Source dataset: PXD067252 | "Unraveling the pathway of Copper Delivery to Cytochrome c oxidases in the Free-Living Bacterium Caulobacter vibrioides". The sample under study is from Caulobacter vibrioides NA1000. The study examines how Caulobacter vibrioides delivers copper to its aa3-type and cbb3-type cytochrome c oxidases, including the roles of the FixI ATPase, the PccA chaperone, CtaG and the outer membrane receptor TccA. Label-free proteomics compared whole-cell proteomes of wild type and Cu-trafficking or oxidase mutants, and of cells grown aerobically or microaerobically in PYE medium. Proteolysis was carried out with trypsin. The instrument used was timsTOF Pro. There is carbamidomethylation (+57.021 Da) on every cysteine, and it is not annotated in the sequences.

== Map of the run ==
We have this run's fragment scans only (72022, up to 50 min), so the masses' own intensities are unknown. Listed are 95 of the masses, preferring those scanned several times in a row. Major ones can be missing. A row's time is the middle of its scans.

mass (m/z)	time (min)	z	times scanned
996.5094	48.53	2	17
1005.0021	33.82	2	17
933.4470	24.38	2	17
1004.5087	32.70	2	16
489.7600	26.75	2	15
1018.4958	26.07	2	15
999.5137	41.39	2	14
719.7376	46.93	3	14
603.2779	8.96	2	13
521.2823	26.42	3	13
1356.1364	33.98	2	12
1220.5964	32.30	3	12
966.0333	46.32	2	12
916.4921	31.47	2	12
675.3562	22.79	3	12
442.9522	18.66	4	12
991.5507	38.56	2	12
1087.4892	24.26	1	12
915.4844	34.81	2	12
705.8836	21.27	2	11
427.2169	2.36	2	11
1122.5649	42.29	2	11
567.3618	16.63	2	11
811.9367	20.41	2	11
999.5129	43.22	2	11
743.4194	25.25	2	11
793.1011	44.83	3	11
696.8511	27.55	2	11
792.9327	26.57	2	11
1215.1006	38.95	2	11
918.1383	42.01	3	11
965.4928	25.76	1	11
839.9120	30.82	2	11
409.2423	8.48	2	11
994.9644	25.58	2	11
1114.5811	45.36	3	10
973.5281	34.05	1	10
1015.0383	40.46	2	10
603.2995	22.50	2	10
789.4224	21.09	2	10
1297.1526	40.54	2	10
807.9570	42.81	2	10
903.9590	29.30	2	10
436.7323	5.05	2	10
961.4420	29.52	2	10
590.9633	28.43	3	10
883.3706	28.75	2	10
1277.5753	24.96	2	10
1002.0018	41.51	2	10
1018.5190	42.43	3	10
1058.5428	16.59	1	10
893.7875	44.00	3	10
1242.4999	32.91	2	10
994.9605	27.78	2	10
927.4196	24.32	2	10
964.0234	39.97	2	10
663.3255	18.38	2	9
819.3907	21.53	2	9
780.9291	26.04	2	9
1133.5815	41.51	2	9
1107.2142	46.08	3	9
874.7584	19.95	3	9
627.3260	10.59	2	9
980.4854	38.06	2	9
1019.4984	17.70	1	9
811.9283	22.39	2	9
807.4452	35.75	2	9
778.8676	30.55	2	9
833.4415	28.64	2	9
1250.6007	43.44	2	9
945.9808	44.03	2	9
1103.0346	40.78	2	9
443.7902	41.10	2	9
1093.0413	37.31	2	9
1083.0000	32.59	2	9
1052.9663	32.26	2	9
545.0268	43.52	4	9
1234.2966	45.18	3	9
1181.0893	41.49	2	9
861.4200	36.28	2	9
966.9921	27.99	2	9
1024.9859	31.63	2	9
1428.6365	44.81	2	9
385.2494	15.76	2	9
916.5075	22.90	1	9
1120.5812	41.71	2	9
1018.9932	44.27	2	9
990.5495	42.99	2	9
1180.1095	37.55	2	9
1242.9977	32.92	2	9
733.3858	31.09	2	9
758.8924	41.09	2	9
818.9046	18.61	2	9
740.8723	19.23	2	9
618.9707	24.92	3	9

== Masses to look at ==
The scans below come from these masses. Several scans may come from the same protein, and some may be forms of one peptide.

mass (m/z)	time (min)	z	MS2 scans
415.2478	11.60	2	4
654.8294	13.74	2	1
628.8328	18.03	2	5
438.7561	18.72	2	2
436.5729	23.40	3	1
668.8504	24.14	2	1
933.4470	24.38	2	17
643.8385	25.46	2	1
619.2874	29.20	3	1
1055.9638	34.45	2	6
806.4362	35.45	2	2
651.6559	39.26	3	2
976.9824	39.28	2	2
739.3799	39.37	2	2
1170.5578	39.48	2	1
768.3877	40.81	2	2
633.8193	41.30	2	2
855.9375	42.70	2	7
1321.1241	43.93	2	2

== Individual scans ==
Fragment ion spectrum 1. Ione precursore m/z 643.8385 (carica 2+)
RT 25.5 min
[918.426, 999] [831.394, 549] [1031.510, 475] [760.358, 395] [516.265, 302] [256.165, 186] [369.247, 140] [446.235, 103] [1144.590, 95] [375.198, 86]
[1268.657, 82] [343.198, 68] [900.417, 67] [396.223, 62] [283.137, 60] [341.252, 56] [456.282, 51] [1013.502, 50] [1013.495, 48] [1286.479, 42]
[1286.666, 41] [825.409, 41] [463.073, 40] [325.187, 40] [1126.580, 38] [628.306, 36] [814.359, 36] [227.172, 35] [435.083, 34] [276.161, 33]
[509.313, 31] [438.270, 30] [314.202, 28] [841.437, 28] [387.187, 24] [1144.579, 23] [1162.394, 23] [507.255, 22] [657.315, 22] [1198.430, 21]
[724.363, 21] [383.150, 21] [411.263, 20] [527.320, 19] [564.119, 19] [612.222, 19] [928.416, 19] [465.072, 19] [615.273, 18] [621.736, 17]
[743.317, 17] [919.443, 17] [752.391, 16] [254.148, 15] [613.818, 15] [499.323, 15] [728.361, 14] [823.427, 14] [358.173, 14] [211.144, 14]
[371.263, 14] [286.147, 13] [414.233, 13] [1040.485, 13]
Peaks accounted for: [(375.198, "y3 +AER"), (446.235, "y4 +A"), (760.358, "y7 +DQA"), (831.394, "y8 +A"), (918.426, "y9 +S"), (1031.510, "y10 +L"), (516.265, "y10 2+"), (1144.590, "y11 +I"), (256.165, "b3 +AAI"), (369.247, "b4 +L"), (456.282, "b5 +S"), (527.320, "b6 +A"), (841.437, "b9 +DQA"), (286.147, "y2-H2O"), (358.173, "y3-NH3"), (628.306, "y6-NH3"), (814.359, "y8-NH3"), (900.417, "y9-H2O"), (1013.502, "y10-H2O"), (507.255, "y10-H2O 2+"), (1126.580, "y11-H2O"), (438.270, "b5-H2O"), (509.313, "b6-H2O"), (752.391, "b8-H2O"), (823.427, "b9-H2O"), (341.252, "a4"), (499.323, "a6"), (1286.666, "precursor"), (387.187, "internal-LSAD")]
ID: AAILSADQAAAER
Estimated probability: 99%
Lower-ranked matches: nothing close

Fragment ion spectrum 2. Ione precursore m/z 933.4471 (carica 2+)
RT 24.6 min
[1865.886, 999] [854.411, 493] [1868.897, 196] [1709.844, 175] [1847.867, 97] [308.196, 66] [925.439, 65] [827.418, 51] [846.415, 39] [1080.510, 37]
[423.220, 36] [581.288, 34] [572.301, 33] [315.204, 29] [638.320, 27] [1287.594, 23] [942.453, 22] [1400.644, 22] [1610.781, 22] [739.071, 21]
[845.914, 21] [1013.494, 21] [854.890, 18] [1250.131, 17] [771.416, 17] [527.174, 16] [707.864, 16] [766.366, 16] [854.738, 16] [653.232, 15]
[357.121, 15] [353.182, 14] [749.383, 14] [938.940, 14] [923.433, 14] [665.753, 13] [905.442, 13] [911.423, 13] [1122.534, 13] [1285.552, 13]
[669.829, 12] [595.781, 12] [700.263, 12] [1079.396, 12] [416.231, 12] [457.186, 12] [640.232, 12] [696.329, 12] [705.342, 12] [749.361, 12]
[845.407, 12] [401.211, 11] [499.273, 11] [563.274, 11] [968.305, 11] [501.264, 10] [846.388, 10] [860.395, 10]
Peaks accounted for: -
ID: unassigned

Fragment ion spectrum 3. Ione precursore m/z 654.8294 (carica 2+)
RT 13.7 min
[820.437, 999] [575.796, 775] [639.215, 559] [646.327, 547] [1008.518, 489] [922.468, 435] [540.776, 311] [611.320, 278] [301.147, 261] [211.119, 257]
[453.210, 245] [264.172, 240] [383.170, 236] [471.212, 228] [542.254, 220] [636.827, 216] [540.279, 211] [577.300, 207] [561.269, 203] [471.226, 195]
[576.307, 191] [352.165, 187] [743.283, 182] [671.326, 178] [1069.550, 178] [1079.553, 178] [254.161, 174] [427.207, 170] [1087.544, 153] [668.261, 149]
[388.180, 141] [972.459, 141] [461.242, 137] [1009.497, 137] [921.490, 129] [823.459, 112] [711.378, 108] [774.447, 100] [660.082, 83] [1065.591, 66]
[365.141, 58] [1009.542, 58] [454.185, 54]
Peaks accounted for: [(820.437, "y6"), (921.490, "y7 +T"), (461.242, "y7 2+"), (1008.518, "y8 +S"), (1079.553, "y9 +A"), (540.279, "y9 2+"), (575.796, "y10 2+ +A"), (611.320, "y11 2+ +A"), (301.147, "b4"), (388.180, "b5 +S"), (577.300, "y4-H2O"), (471.226, "b6-H2O"), (646.327, "precursor-NH3 2+")]
ID: SAAASTPQEYKR
Estimated probability: 99%
Lower-ranked matches: nothing close

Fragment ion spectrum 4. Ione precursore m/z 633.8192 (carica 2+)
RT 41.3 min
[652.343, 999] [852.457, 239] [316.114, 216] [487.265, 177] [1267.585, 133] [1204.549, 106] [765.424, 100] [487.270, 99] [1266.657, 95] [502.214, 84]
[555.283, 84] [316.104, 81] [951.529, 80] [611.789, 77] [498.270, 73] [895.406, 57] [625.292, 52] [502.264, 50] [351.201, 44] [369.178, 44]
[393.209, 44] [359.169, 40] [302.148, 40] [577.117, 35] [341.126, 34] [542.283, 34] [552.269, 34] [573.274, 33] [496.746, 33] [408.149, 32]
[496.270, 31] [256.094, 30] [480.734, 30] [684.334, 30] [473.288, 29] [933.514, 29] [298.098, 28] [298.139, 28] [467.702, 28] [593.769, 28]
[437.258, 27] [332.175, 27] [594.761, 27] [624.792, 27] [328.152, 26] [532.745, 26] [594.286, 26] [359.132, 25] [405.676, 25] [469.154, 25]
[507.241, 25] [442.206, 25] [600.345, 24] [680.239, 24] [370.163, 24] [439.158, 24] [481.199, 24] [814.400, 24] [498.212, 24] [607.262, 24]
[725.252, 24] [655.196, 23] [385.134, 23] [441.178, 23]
Peaks accounted for: -
ID: unidentified

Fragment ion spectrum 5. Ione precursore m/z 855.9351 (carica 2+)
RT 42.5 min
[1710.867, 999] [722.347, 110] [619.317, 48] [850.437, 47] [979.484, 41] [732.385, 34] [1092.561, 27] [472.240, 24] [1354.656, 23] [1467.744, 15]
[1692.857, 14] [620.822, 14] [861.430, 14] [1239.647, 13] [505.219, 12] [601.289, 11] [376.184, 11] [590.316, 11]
Peaks accounted for: [(722.347, "y6"), (850.437, "y7 +K"), (979.484, "y8 +E"), (1092.561, "y9 +L"), (1239.647, "y10 +F"), (1354.656, "y11 +D"), (1467.744, "y12 +I"), (472.240, "b5"), (619.317, "b6 +F"), (732.385, "b7 +L"), (861.430, "b8 +E"), (601.289, "b6-H2O"), (1710.867, "precursor"), (376.184, "internal-IDF")]
ID: SGVIDFLEKPFSESR
Estimated probability: 99%
Lower-ranked matches: nothing close

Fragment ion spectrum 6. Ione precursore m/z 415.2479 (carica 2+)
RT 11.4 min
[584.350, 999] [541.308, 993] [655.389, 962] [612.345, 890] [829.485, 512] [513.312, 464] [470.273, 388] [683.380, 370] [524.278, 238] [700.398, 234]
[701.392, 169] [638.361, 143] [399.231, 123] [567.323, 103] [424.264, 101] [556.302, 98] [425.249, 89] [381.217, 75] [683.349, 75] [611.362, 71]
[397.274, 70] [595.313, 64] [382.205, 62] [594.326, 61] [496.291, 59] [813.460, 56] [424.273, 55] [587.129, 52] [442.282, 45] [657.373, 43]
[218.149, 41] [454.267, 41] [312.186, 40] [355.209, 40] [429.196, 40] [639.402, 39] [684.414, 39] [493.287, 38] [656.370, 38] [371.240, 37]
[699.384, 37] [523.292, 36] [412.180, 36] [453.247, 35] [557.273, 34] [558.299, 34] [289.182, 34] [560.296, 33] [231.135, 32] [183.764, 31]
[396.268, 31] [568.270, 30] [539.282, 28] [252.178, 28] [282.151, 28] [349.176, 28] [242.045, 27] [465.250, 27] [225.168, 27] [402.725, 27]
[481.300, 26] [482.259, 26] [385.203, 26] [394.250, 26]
Peaks accounted for: [(218.149, "y2 +AK"), (289.182, "y3 +A"), (560.296, "y6 +EAA"), (399.231, "b3 +RLE"), (470.273, "b4 +A"), (541.308, "b5 +A"), (612.345, "b6 +A"), (683.380, "b7 +A"), (655.389, "y7-H2O"), (656.370, "y7-NH3"), (252.178, "b2-H2O"), (381.217, "b3-H2O"), (382.205, "b3-NH3"), (453.247, "b4-NH3"), (523.292, "b5-H2O"), (524.278, "b5-NH3"), (594.326, "b6-H2O"), (595.313, "b6-NH3"), (371.240, "a3"), (513.312, "a5"), (584.350, "a6"), (829.485, "precursor")]
ID: RLEAAAAK
Estimated probability: 98%
Lower-ranked matches: nothing close

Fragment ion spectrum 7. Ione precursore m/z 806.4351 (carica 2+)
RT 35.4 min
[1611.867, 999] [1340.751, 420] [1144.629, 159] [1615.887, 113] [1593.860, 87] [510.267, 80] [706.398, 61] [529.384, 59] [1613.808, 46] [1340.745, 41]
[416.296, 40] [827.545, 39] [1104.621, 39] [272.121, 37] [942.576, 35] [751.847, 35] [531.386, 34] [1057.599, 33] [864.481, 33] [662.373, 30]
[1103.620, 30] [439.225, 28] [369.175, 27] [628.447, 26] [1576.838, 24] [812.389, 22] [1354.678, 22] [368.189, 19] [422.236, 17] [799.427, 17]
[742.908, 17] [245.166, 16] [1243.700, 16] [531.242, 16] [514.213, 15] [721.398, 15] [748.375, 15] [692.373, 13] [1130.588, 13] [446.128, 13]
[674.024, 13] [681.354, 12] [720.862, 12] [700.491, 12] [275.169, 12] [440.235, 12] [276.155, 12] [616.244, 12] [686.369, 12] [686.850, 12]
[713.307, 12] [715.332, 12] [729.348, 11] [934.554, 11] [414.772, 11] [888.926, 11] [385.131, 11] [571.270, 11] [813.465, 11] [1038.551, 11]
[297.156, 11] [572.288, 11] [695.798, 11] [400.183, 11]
Peaks accounted for: [(416.296, "y3 +LKR"), (529.384, "y4 +I"), (628.447, "y5 +V"), (827.545, "y7 +QA"), (942.576, "y8 +D"), (1057.599, "y9 +D"), (1144.629, "y10 +S"), (1243.700, "y11 +V"), (1340.751, "y12 +P"), (706.398, "y13 2+ +A"), (272.121, "b3 +EAA"), (369.175, "b4 +P"), (662.373, "y12-NH3 2+"), (1611.867, "precursor"), (514.213, "internal-PVSDD")]
ID: EAAPVSDDQAVILKR
Estimated probability: 99%
Lower-ranked matches: nothing close

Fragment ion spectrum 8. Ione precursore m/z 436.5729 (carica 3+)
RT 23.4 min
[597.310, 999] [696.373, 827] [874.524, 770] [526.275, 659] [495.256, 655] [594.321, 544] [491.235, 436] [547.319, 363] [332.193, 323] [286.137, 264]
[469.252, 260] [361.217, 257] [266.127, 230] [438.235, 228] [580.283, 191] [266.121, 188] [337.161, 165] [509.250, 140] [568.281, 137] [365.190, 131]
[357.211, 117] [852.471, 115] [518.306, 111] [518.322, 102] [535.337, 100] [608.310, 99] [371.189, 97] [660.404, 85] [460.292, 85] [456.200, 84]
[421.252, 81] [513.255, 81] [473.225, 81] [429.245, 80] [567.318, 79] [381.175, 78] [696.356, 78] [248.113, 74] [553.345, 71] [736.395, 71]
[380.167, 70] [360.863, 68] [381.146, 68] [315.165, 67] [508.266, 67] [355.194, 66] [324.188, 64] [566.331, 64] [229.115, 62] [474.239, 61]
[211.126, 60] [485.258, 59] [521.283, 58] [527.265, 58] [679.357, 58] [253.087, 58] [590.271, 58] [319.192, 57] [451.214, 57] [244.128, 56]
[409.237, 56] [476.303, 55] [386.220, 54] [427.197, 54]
Peaks accounted for: [(332.193, "y3 +ANK"), (469.252, "y4 +H"), (526.275, "y5 +G"), (597.310, "y6 +A"), (696.373, "y7 +V"), (852.471, "y9 +GV"), (360.863, "y11 3+ +LD"), (244.128, "y2-NH3"), (315.165, "y3-NH3"), (509.250, "y5-NH3"), (580.283, "y6-NH3"), (679.357, "y7-NH3"), (324.188, "b3-NH3"), (438.235, "b4-H2O"), (495.256, "b5-H2O"), (594.321, "b6-H2O"), (286.137, "internal-LDG"), (337.161, "internal-AGHA"), (380.167, "internal-GHAN")]
ID: QVLDGVVAGHANK
Estimated probability: 99%
Lower-ranked matches: nothing close

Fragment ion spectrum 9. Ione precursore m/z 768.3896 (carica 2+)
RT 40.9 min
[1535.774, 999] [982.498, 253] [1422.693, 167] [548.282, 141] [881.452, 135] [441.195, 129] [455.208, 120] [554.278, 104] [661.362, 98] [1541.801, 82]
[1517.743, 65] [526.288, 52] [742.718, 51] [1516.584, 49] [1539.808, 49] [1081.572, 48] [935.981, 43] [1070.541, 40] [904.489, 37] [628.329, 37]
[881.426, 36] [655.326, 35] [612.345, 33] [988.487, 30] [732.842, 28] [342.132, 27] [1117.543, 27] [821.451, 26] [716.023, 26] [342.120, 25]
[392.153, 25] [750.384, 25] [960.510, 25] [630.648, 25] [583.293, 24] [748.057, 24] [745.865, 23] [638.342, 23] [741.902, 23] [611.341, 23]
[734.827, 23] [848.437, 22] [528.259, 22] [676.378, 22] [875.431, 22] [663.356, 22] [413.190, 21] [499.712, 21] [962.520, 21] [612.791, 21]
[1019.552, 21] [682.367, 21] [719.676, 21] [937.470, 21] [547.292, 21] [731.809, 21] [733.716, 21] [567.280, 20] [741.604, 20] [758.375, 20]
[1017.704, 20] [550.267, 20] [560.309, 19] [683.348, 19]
Peaks accounted for: [(548.282, "y4"), (661.362, "y5 +L"), (881.452, "y7 +GY"), (982.498, "y8 +T"), (1081.572, "y9 +V"), (1422.693, "y12 +PDE"), (455.208, "b4"), (554.278, "b5 +V"), (655.326, "b6 +T"), (875.431, "b8 +GY"), (988.487, "b9 +L"), (526.288, "a5"), (1535.774, "precursor"), (342.132, "internal-PDE"), (441.195, "internal-PDEV")]
ID: LPDEVTGYLPFER
Estimated probability: 99%
Lower-ranked matches: nothing close

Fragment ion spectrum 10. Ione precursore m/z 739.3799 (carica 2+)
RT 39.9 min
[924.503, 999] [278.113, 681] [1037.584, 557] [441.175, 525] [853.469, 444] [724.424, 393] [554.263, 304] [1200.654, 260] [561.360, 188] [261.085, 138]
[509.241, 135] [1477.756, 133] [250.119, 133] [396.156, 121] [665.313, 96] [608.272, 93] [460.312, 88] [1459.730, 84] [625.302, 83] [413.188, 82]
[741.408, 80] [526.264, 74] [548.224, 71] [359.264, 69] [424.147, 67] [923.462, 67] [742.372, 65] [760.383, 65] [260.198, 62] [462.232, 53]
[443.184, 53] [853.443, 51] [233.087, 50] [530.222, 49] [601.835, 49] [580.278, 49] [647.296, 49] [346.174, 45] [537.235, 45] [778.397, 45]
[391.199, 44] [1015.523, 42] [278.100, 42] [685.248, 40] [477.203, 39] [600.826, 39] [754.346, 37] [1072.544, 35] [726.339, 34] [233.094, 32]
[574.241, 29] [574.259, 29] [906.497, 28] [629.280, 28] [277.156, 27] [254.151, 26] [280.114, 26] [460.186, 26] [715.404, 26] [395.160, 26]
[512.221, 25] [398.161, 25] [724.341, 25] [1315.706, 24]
Peaks accounted for: [(260.198, "y2 +LK"), (359.264, "y3 +V"), (460.312, "y4 +T"), (561.360, "y5 +T"), (724.424, "y6 +Y"), (853.469, "y7 +E"), (924.503, "y8 +A"), (1037.584, "y9 +L"), (1200.654, "y10 +Y"), (600.826, "y10 2+"), (278.113, "b2 +YN"), (441.175, "b3 +Y"), (554.263, "b4 +L"), (625.302, "b5 +A"), (754.346, "b6 +E"), (906.497, "y8-H2O"), (261.085, "b2-NH3"), (424.147, "b3-NH3"), (537.235, "b4-NH3"), (608.272, "b5-NH3"), (250.119, "a2"), (413.188, "a3"), (526.264, "a4"), (1477.756, "precursor"), (277.156, "internal-YL"), (391.199, "internal-NYL"), (462.232, "internal-NYLA")]
ID: YNYLAEYTTVLK
Estimated probability: 99%
Lower-ranked matches: nothing close

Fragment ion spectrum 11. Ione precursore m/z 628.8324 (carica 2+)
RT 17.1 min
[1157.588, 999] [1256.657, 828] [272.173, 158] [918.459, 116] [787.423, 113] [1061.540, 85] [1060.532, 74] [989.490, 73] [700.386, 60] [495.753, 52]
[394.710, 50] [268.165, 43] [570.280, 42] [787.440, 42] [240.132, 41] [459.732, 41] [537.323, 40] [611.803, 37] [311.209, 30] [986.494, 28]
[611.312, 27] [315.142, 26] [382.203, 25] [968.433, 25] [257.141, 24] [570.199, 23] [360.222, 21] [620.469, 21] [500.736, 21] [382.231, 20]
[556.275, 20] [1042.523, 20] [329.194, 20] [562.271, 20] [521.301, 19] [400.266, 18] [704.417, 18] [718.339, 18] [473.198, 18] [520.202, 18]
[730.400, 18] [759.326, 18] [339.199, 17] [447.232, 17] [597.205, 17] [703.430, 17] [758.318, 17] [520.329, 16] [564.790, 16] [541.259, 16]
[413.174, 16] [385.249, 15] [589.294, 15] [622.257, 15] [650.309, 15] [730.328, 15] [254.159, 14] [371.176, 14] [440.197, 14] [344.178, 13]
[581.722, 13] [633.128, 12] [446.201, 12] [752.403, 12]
Peaks accounted for: [(272.173, "y2 +PR"), (400.266, "y3 +K"), (537.323, "y4 +H"), (700.386, "y5 +Y"), (787.423, "y6 +S"), (918.459, "y7 +M"), (459.732, "y7 2+"), (989.490, "y8 +A"), (1060.532, "y9 +A"), (1157.588, "y10 +P"), (268.165, "b3 +VPA"), (339.199, "b4 +A"), (254.159, "y2-H2O"), (1042.523, "y9-H2O"), (311.209, "a4"), (1256.657, "precursor"), (240.132, "internal-PAA"), (371.176, "internal-PAAM"), (1061.540, "y9 isotope")]
ID: VPAAMSYHKPR
Estimated probability: 99%
Lower-ranked matches: nothing close

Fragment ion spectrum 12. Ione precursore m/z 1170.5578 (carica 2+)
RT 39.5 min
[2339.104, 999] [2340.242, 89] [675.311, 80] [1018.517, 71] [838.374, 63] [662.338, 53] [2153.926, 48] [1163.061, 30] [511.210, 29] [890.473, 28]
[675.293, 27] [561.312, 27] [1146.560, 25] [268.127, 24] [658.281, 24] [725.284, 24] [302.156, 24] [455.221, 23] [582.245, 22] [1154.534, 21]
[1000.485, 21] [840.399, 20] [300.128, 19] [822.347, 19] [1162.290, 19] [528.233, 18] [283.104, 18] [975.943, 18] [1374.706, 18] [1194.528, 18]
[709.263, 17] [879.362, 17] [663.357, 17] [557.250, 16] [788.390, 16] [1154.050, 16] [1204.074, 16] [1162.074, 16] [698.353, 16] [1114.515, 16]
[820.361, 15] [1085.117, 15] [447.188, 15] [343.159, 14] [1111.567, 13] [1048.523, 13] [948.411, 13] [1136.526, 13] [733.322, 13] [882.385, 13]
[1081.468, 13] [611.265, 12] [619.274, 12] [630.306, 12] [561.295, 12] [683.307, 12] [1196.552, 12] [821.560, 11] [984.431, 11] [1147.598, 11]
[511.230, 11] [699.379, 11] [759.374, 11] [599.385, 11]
Peaks accounted for: [(561.295, "y5"), (662.338, "y6 +T"), (890.473, "y8 +DL"), (1018.517, "y10 +GA"), (1146.560, "y11 +Q"), (1374.706, "y13 +DL"), (343.159, "b3 +LDN"), (528.233, "b5 +AN"), (675.311, "b6 +F"), (838.374, "b7 +Y"), (1081.468, "b10 +GAD"), (1194.528, "b11 +L"), (511.210, "b5-NH3"), (658.281, "b6-NH3"), (820.361, "b7-H2O"), (948.411, "b9-H2O"), (300.128, "internal-NAN")]
ID: LDNANFYGADLQGADLTDASLR
Estimated probability: 99%
Lower-ranked matches: nothing close

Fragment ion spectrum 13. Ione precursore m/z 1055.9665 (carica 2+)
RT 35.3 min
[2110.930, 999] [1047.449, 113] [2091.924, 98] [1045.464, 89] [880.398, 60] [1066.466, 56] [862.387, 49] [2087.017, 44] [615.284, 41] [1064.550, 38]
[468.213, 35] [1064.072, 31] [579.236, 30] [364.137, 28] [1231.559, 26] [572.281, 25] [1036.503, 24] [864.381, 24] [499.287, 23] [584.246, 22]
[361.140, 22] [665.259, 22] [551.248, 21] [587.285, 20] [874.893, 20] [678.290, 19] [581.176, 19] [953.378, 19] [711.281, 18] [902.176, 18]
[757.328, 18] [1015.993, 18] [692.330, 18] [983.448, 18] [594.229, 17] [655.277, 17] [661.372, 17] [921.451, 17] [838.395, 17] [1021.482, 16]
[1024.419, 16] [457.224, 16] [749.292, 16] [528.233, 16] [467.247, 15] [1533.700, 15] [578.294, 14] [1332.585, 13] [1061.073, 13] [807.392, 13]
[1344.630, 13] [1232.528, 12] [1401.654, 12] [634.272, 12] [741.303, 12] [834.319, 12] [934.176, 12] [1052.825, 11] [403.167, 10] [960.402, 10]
Peaks accounted for: [(1045.464, "y9"), (1231.559, "y10 +W"), (1344.630, "y11 +L"), (1401.654, "y12 +G"), (579.236, "b5"), (880.398, "b8 +MGL"), (1066.466, "b9 +W"), (692.330, "y12-H2O 2+"), (749.292, "b7-H2O"), (862.387, "b8-H2O"), (960.402, "b17-NH3 2+"), (551.248, "a5"), (1047.449, "precursor-NH3 2+"), (2110.930, "precursor")]
ID: AEYSQMGLWPGEAHYTDR
Estimated probability: 90%
Lower-ranked matches: nothing close

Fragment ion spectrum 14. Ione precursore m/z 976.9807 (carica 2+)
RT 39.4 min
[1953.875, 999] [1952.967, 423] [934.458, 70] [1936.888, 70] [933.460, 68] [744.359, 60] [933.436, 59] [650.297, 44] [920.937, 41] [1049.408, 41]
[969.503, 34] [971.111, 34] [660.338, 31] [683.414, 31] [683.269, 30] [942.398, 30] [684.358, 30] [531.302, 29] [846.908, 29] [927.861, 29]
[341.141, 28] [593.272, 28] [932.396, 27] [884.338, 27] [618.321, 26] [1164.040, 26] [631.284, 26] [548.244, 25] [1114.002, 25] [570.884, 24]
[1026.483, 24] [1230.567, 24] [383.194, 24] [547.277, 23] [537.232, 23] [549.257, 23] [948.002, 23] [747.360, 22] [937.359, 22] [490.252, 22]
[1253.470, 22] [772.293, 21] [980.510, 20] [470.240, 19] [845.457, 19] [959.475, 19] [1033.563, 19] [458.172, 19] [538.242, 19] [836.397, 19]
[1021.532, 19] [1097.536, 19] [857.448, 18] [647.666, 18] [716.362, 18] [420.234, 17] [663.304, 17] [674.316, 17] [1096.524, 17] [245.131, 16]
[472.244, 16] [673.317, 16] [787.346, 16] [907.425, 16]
Peaks accounted for: [(836.397, "y8"), (933.460, "y9 +P"), (1096.524, "y10 +Y"), (245.131, "b2 +IM"), (673.317, "b6"), (744.359, "b7 +A"), (857.448, "b8 +L"), (716.362, "a7"), (1952.967, "precursor"), (934.458, "y9 isotope"), (1097.536, "y10 isotope")]
ID: IMIEADALYPGYGFAGHK
Estimated probability: 90%
Lower-ranked matches: nothing close

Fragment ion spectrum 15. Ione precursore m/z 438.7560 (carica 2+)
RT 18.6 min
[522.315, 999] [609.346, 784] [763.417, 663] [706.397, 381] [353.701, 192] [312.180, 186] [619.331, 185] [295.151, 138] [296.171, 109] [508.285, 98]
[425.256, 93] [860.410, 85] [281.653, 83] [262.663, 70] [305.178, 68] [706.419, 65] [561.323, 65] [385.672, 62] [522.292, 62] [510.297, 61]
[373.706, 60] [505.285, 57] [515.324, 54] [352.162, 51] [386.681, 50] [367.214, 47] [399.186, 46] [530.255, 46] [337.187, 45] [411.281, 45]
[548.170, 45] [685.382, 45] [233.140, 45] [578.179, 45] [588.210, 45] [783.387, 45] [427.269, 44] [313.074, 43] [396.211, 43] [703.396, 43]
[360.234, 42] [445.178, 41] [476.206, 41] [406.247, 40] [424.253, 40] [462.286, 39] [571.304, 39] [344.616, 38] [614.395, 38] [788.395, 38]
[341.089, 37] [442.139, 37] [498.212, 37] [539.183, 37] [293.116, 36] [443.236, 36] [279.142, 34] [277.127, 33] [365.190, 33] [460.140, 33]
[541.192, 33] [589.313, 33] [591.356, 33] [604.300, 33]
Peaks accounted for: [(312.180, "y2 +HR"), (425.256, "y3 +I"), (522.315, "y4 +P"), (609.346, "y5 +S"), (305.178, "y5 2+"), (706.397, "y6 +P"), (353.701, "y6 2+"), (763.417, "y7 +G"), (295.151, "y2-NH3"), (505.285, "y4-NH3"), (296.171, "y5-H2O 2+"), (373.706, "y7-NH3 2+"), (337.187, "b4-H2O")]
ID: LGPSPIHR
Estimated probability: 99%
Lower-ranked matches: nothing close

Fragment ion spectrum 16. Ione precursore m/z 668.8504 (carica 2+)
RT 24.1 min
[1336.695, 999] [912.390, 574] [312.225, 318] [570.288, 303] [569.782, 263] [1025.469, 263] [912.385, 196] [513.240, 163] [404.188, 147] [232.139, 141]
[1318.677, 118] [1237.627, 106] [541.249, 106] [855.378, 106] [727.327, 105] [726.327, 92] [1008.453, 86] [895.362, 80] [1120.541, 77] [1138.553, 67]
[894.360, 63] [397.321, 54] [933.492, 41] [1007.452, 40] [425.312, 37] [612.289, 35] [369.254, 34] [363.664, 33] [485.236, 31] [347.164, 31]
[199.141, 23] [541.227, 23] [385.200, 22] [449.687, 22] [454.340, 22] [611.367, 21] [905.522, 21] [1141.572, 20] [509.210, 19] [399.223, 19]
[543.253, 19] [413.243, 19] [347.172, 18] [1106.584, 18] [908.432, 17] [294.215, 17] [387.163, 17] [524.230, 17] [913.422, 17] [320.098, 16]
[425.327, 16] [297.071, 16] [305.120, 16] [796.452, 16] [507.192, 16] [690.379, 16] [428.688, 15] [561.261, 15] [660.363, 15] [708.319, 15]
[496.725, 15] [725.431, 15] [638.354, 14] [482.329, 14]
Peaks accounted for: [(232.139, "y2 +GR"), (347.164, "y3 +D"), (404.188, "y4 +G"), (541.249, "y5 +H"), (612.289, "y6 +A"), (726.327, "y7 +N"), (363.664, "y7 2+"), (855.378, "y8 +E"), (912.390, "y9 +G"), (1025.469, "y10 +L"), (513.240, "y10 2+"), (1138.553, "y11 +L"), (569.782, "y11 2+"), (1237.627, "y12 +V"), (199.141, "b2 +VV"), (312.225, "b3 +L"), (425.312, "b4 +L"), (482.329, "b5 +G"), (611.367, "b6 +E"), (725.431, "b7 +N"), (796.452, "b8 +A"), (387.163, "y4-NH3"), (524.230, "y5-NH3"), (708.319, "y7-H2O"), (895.362, "y9-NH3"), (1007.452, "y10-H2O"), (1008.453, "y10-NH3"), (1120.541, "y11-H2O"), (561.261, "y11-NH3 2+"), (294.215, "b3-H2O"), (454.340, "a5"), (1336.695, "precursor"), (570.288, "y11 2+ isotope")]
ID: VVLLGENAHGDGR
Estimated probability: 99%
Lower-ranked matches: nothing close

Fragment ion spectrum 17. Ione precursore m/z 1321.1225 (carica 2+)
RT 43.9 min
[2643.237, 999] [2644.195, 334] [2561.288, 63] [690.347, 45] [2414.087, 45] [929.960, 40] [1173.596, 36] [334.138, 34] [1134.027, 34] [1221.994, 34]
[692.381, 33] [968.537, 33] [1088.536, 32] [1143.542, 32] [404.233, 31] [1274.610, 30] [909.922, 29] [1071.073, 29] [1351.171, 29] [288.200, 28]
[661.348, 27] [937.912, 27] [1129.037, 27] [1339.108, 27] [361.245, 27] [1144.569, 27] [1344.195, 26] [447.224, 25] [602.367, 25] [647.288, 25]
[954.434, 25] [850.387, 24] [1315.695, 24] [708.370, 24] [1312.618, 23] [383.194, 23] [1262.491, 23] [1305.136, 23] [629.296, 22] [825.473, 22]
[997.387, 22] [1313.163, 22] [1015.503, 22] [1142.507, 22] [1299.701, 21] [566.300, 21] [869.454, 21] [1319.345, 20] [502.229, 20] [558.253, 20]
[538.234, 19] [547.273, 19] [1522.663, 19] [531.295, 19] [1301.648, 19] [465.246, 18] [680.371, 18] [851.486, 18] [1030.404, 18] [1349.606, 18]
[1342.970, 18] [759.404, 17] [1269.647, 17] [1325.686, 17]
Peaks accounted for: [(288.200, "y2 +LR"), (531.295, "y5 +GAD"), (759.404, "y7 +LD"), (1015.503, "y10 +GAQ"), (1274.610, "y12 +MQ"), (909.922, "y17 2+"), (1134.027, "y21 2+"), (2414.087, "y22 +F"), (708.370, "b7"), (954.434, "b9 +DM"), (629.296, "y6-NH3"), (869.454, "y8-H2O"), (1349.606, "b13-H2O"), (680.371, "a7"), (1312.618, "precursor-NH3 2+")]
ID: GAVFYGLDMEGVQMQGAQLDGADLR
Estimated probability: 90%
Lower-ranked matches: nothing close

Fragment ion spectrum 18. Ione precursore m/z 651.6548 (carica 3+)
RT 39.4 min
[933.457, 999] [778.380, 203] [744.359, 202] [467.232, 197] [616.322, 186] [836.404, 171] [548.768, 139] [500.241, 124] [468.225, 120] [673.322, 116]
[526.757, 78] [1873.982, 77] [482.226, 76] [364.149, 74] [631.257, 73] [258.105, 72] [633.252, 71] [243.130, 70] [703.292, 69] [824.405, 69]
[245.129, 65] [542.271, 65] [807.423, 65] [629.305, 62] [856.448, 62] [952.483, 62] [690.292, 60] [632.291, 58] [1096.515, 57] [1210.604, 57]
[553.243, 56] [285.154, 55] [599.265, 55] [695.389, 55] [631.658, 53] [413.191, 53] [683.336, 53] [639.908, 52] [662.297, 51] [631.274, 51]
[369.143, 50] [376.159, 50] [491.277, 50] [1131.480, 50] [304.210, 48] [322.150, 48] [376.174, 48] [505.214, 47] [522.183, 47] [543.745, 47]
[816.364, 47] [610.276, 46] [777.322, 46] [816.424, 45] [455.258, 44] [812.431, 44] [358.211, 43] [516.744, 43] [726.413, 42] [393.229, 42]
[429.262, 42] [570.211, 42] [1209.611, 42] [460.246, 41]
Same neutral mass as scan 14, at another charge and at about the same time. The peaks in common include that scan's b2, b6, b7, y8, y9 and y10.
Peaks accounted for: [(616.322, "y6"), (836.404, "y8 +GY"), (933.457, "y9 +P"), (467.232, "y9 2+"), (1096.515, "y10 +Y"), (548.768, "y10 2+"), (1209.611, "y11 +L"), (245.129, "b2 +IM"), (358.211, "b3 +I"), (673.322, "b6 +EAD"), (744.359, "b7 +A"), (542.271, "y5-NH3"), (413.191, "internal-FAGH")]
ID: IMIEADALYPGYGFAGHK
Estimated probability: 90%
Lower-ranked matches: nothing close

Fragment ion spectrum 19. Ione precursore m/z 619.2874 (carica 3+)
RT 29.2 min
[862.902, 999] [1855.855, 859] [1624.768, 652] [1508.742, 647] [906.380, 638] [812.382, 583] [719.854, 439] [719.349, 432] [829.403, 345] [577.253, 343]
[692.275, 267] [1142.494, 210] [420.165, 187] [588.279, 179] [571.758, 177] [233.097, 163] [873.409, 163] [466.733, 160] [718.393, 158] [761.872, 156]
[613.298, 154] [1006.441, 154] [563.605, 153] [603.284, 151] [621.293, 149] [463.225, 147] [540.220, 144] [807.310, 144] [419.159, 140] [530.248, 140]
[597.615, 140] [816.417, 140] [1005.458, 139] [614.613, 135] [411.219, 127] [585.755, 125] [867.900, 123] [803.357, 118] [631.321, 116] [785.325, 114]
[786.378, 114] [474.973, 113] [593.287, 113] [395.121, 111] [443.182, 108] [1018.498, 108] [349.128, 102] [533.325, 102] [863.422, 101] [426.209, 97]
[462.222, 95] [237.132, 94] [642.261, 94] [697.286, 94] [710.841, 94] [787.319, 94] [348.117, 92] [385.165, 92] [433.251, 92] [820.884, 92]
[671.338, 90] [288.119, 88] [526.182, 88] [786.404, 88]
Peaks accounted for: [(462.222, "y4"), (577.253, "y5 +D"), (692.275, "y6 +D"), (807.310, "y7 +D"), (906.380, "y8 +V"), (1005.458, "y9 +V"), (1142.494, "y10 +H"), (571.758, "y10 2+"), (621.293, "y11 2+ +V"), (719.349, "y13 2+ +PV"), (1508.742, "y14 +A"), (812.382, "y15 2+ +D"), (862.902, "y16 2+ +T"), (233.097, "b2 +MT"), (348.117, "b3 +D"), (419.159, "b4 +A"), (426.209, "b8 2+"), (710.841, "y13-NH3 2+"), (466.733, "b9-H2O 2+"), (1855.855, "precursor"), (237.132, "internal-VH"), (288.119, "internal-TDA"), (719.854, "y13 2+ isotope")]
ID: MTDAPVVHVVDDDESAR
Estimated probability: 99%
Lower-ranked matches: nothing close

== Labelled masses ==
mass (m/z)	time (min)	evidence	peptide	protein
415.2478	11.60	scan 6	RLEAAAAK	rutA
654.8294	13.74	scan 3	SAAASTPQEYKR	Pentapeptide repeat protein (A0A0H3C8U2)
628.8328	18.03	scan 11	VPAAMSYHKPR	Erythromycin esterase family protein (A0A0H3C6M4)
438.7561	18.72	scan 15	LGPSPIHR	rnhB
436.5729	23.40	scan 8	QVLDGVVAGHANK	fixJ
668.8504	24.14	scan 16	VVLLGENAHGDGR	Erythromycin esterase family protein (A0A0H3C6M4)
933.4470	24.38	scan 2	unlabelled	-
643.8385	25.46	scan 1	AAILSADQAAAER	Rrf2 family protein (A0A0H3C5A0)
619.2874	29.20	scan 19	MTDAPVVHVVDDDESAR	fixJ
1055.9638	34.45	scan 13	AEYSQMGLWPGEAHYTDR	rutA
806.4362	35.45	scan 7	EAAPVSDDQAVILKR	fixJ
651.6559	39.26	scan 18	IMIEADALYPGYGFAGHK	rnhB
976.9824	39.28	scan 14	IMIEADALYPGYGFAGHK	rnhB
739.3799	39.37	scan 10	YNYLAEYTTVLK	rutA
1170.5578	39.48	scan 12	LDNANFYGADLQGADLTDASLR	Pentapeptide repeat protein (A0A0H3C8U2)
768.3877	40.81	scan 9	LPDEVTGYLPFER	Erythromycin esterase family protein (A0A0H3C6M4)
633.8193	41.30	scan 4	unlabelled	-
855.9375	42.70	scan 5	SGVIDFLEKPFSESR	fixJ
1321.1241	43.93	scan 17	GAVFYGLDMEGVQMQGAQLDGADLR	Pentapeptide repeat protein (A0A0H3C8U2)

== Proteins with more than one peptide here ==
- Scans 3, 12 and 17: 3 peptides of Pentapeptide repeat protein (CCNA_02343, A0A0H3C8U2). These scans cover residues 2-13, 76-97 and 296-320 of its 419 residues.
- Scans 5, 7, 8 and 19: 4 peptides of Two-component response regulator FixJ (fixJ, A0A0H3C6K9). These scans cover residues 1-17, 97-111, 124-138 and 148-160 of its 202 residues.
- Scans 6, 10 and 13: 3 peptides of Pyrimidine monooxygenase RutA (rutA, B8H1Q4). These scans cover residues 123-152 and 222-229 of its 354 residues.
- Scans 9, 11 and 16: 3 peptides of Erythromycin esterase family protein (CCNA_00910, A0A0H3C6M4). These scans cover residues 47-59, 158-170 and 363-373 of its 396 residues.
- Scans 14, 15 and 18: 2 peptides of Ribonuclease HII (rnhB, B8GZ34). These scans cover residues 152-169 and 183-190 of its 211 residues.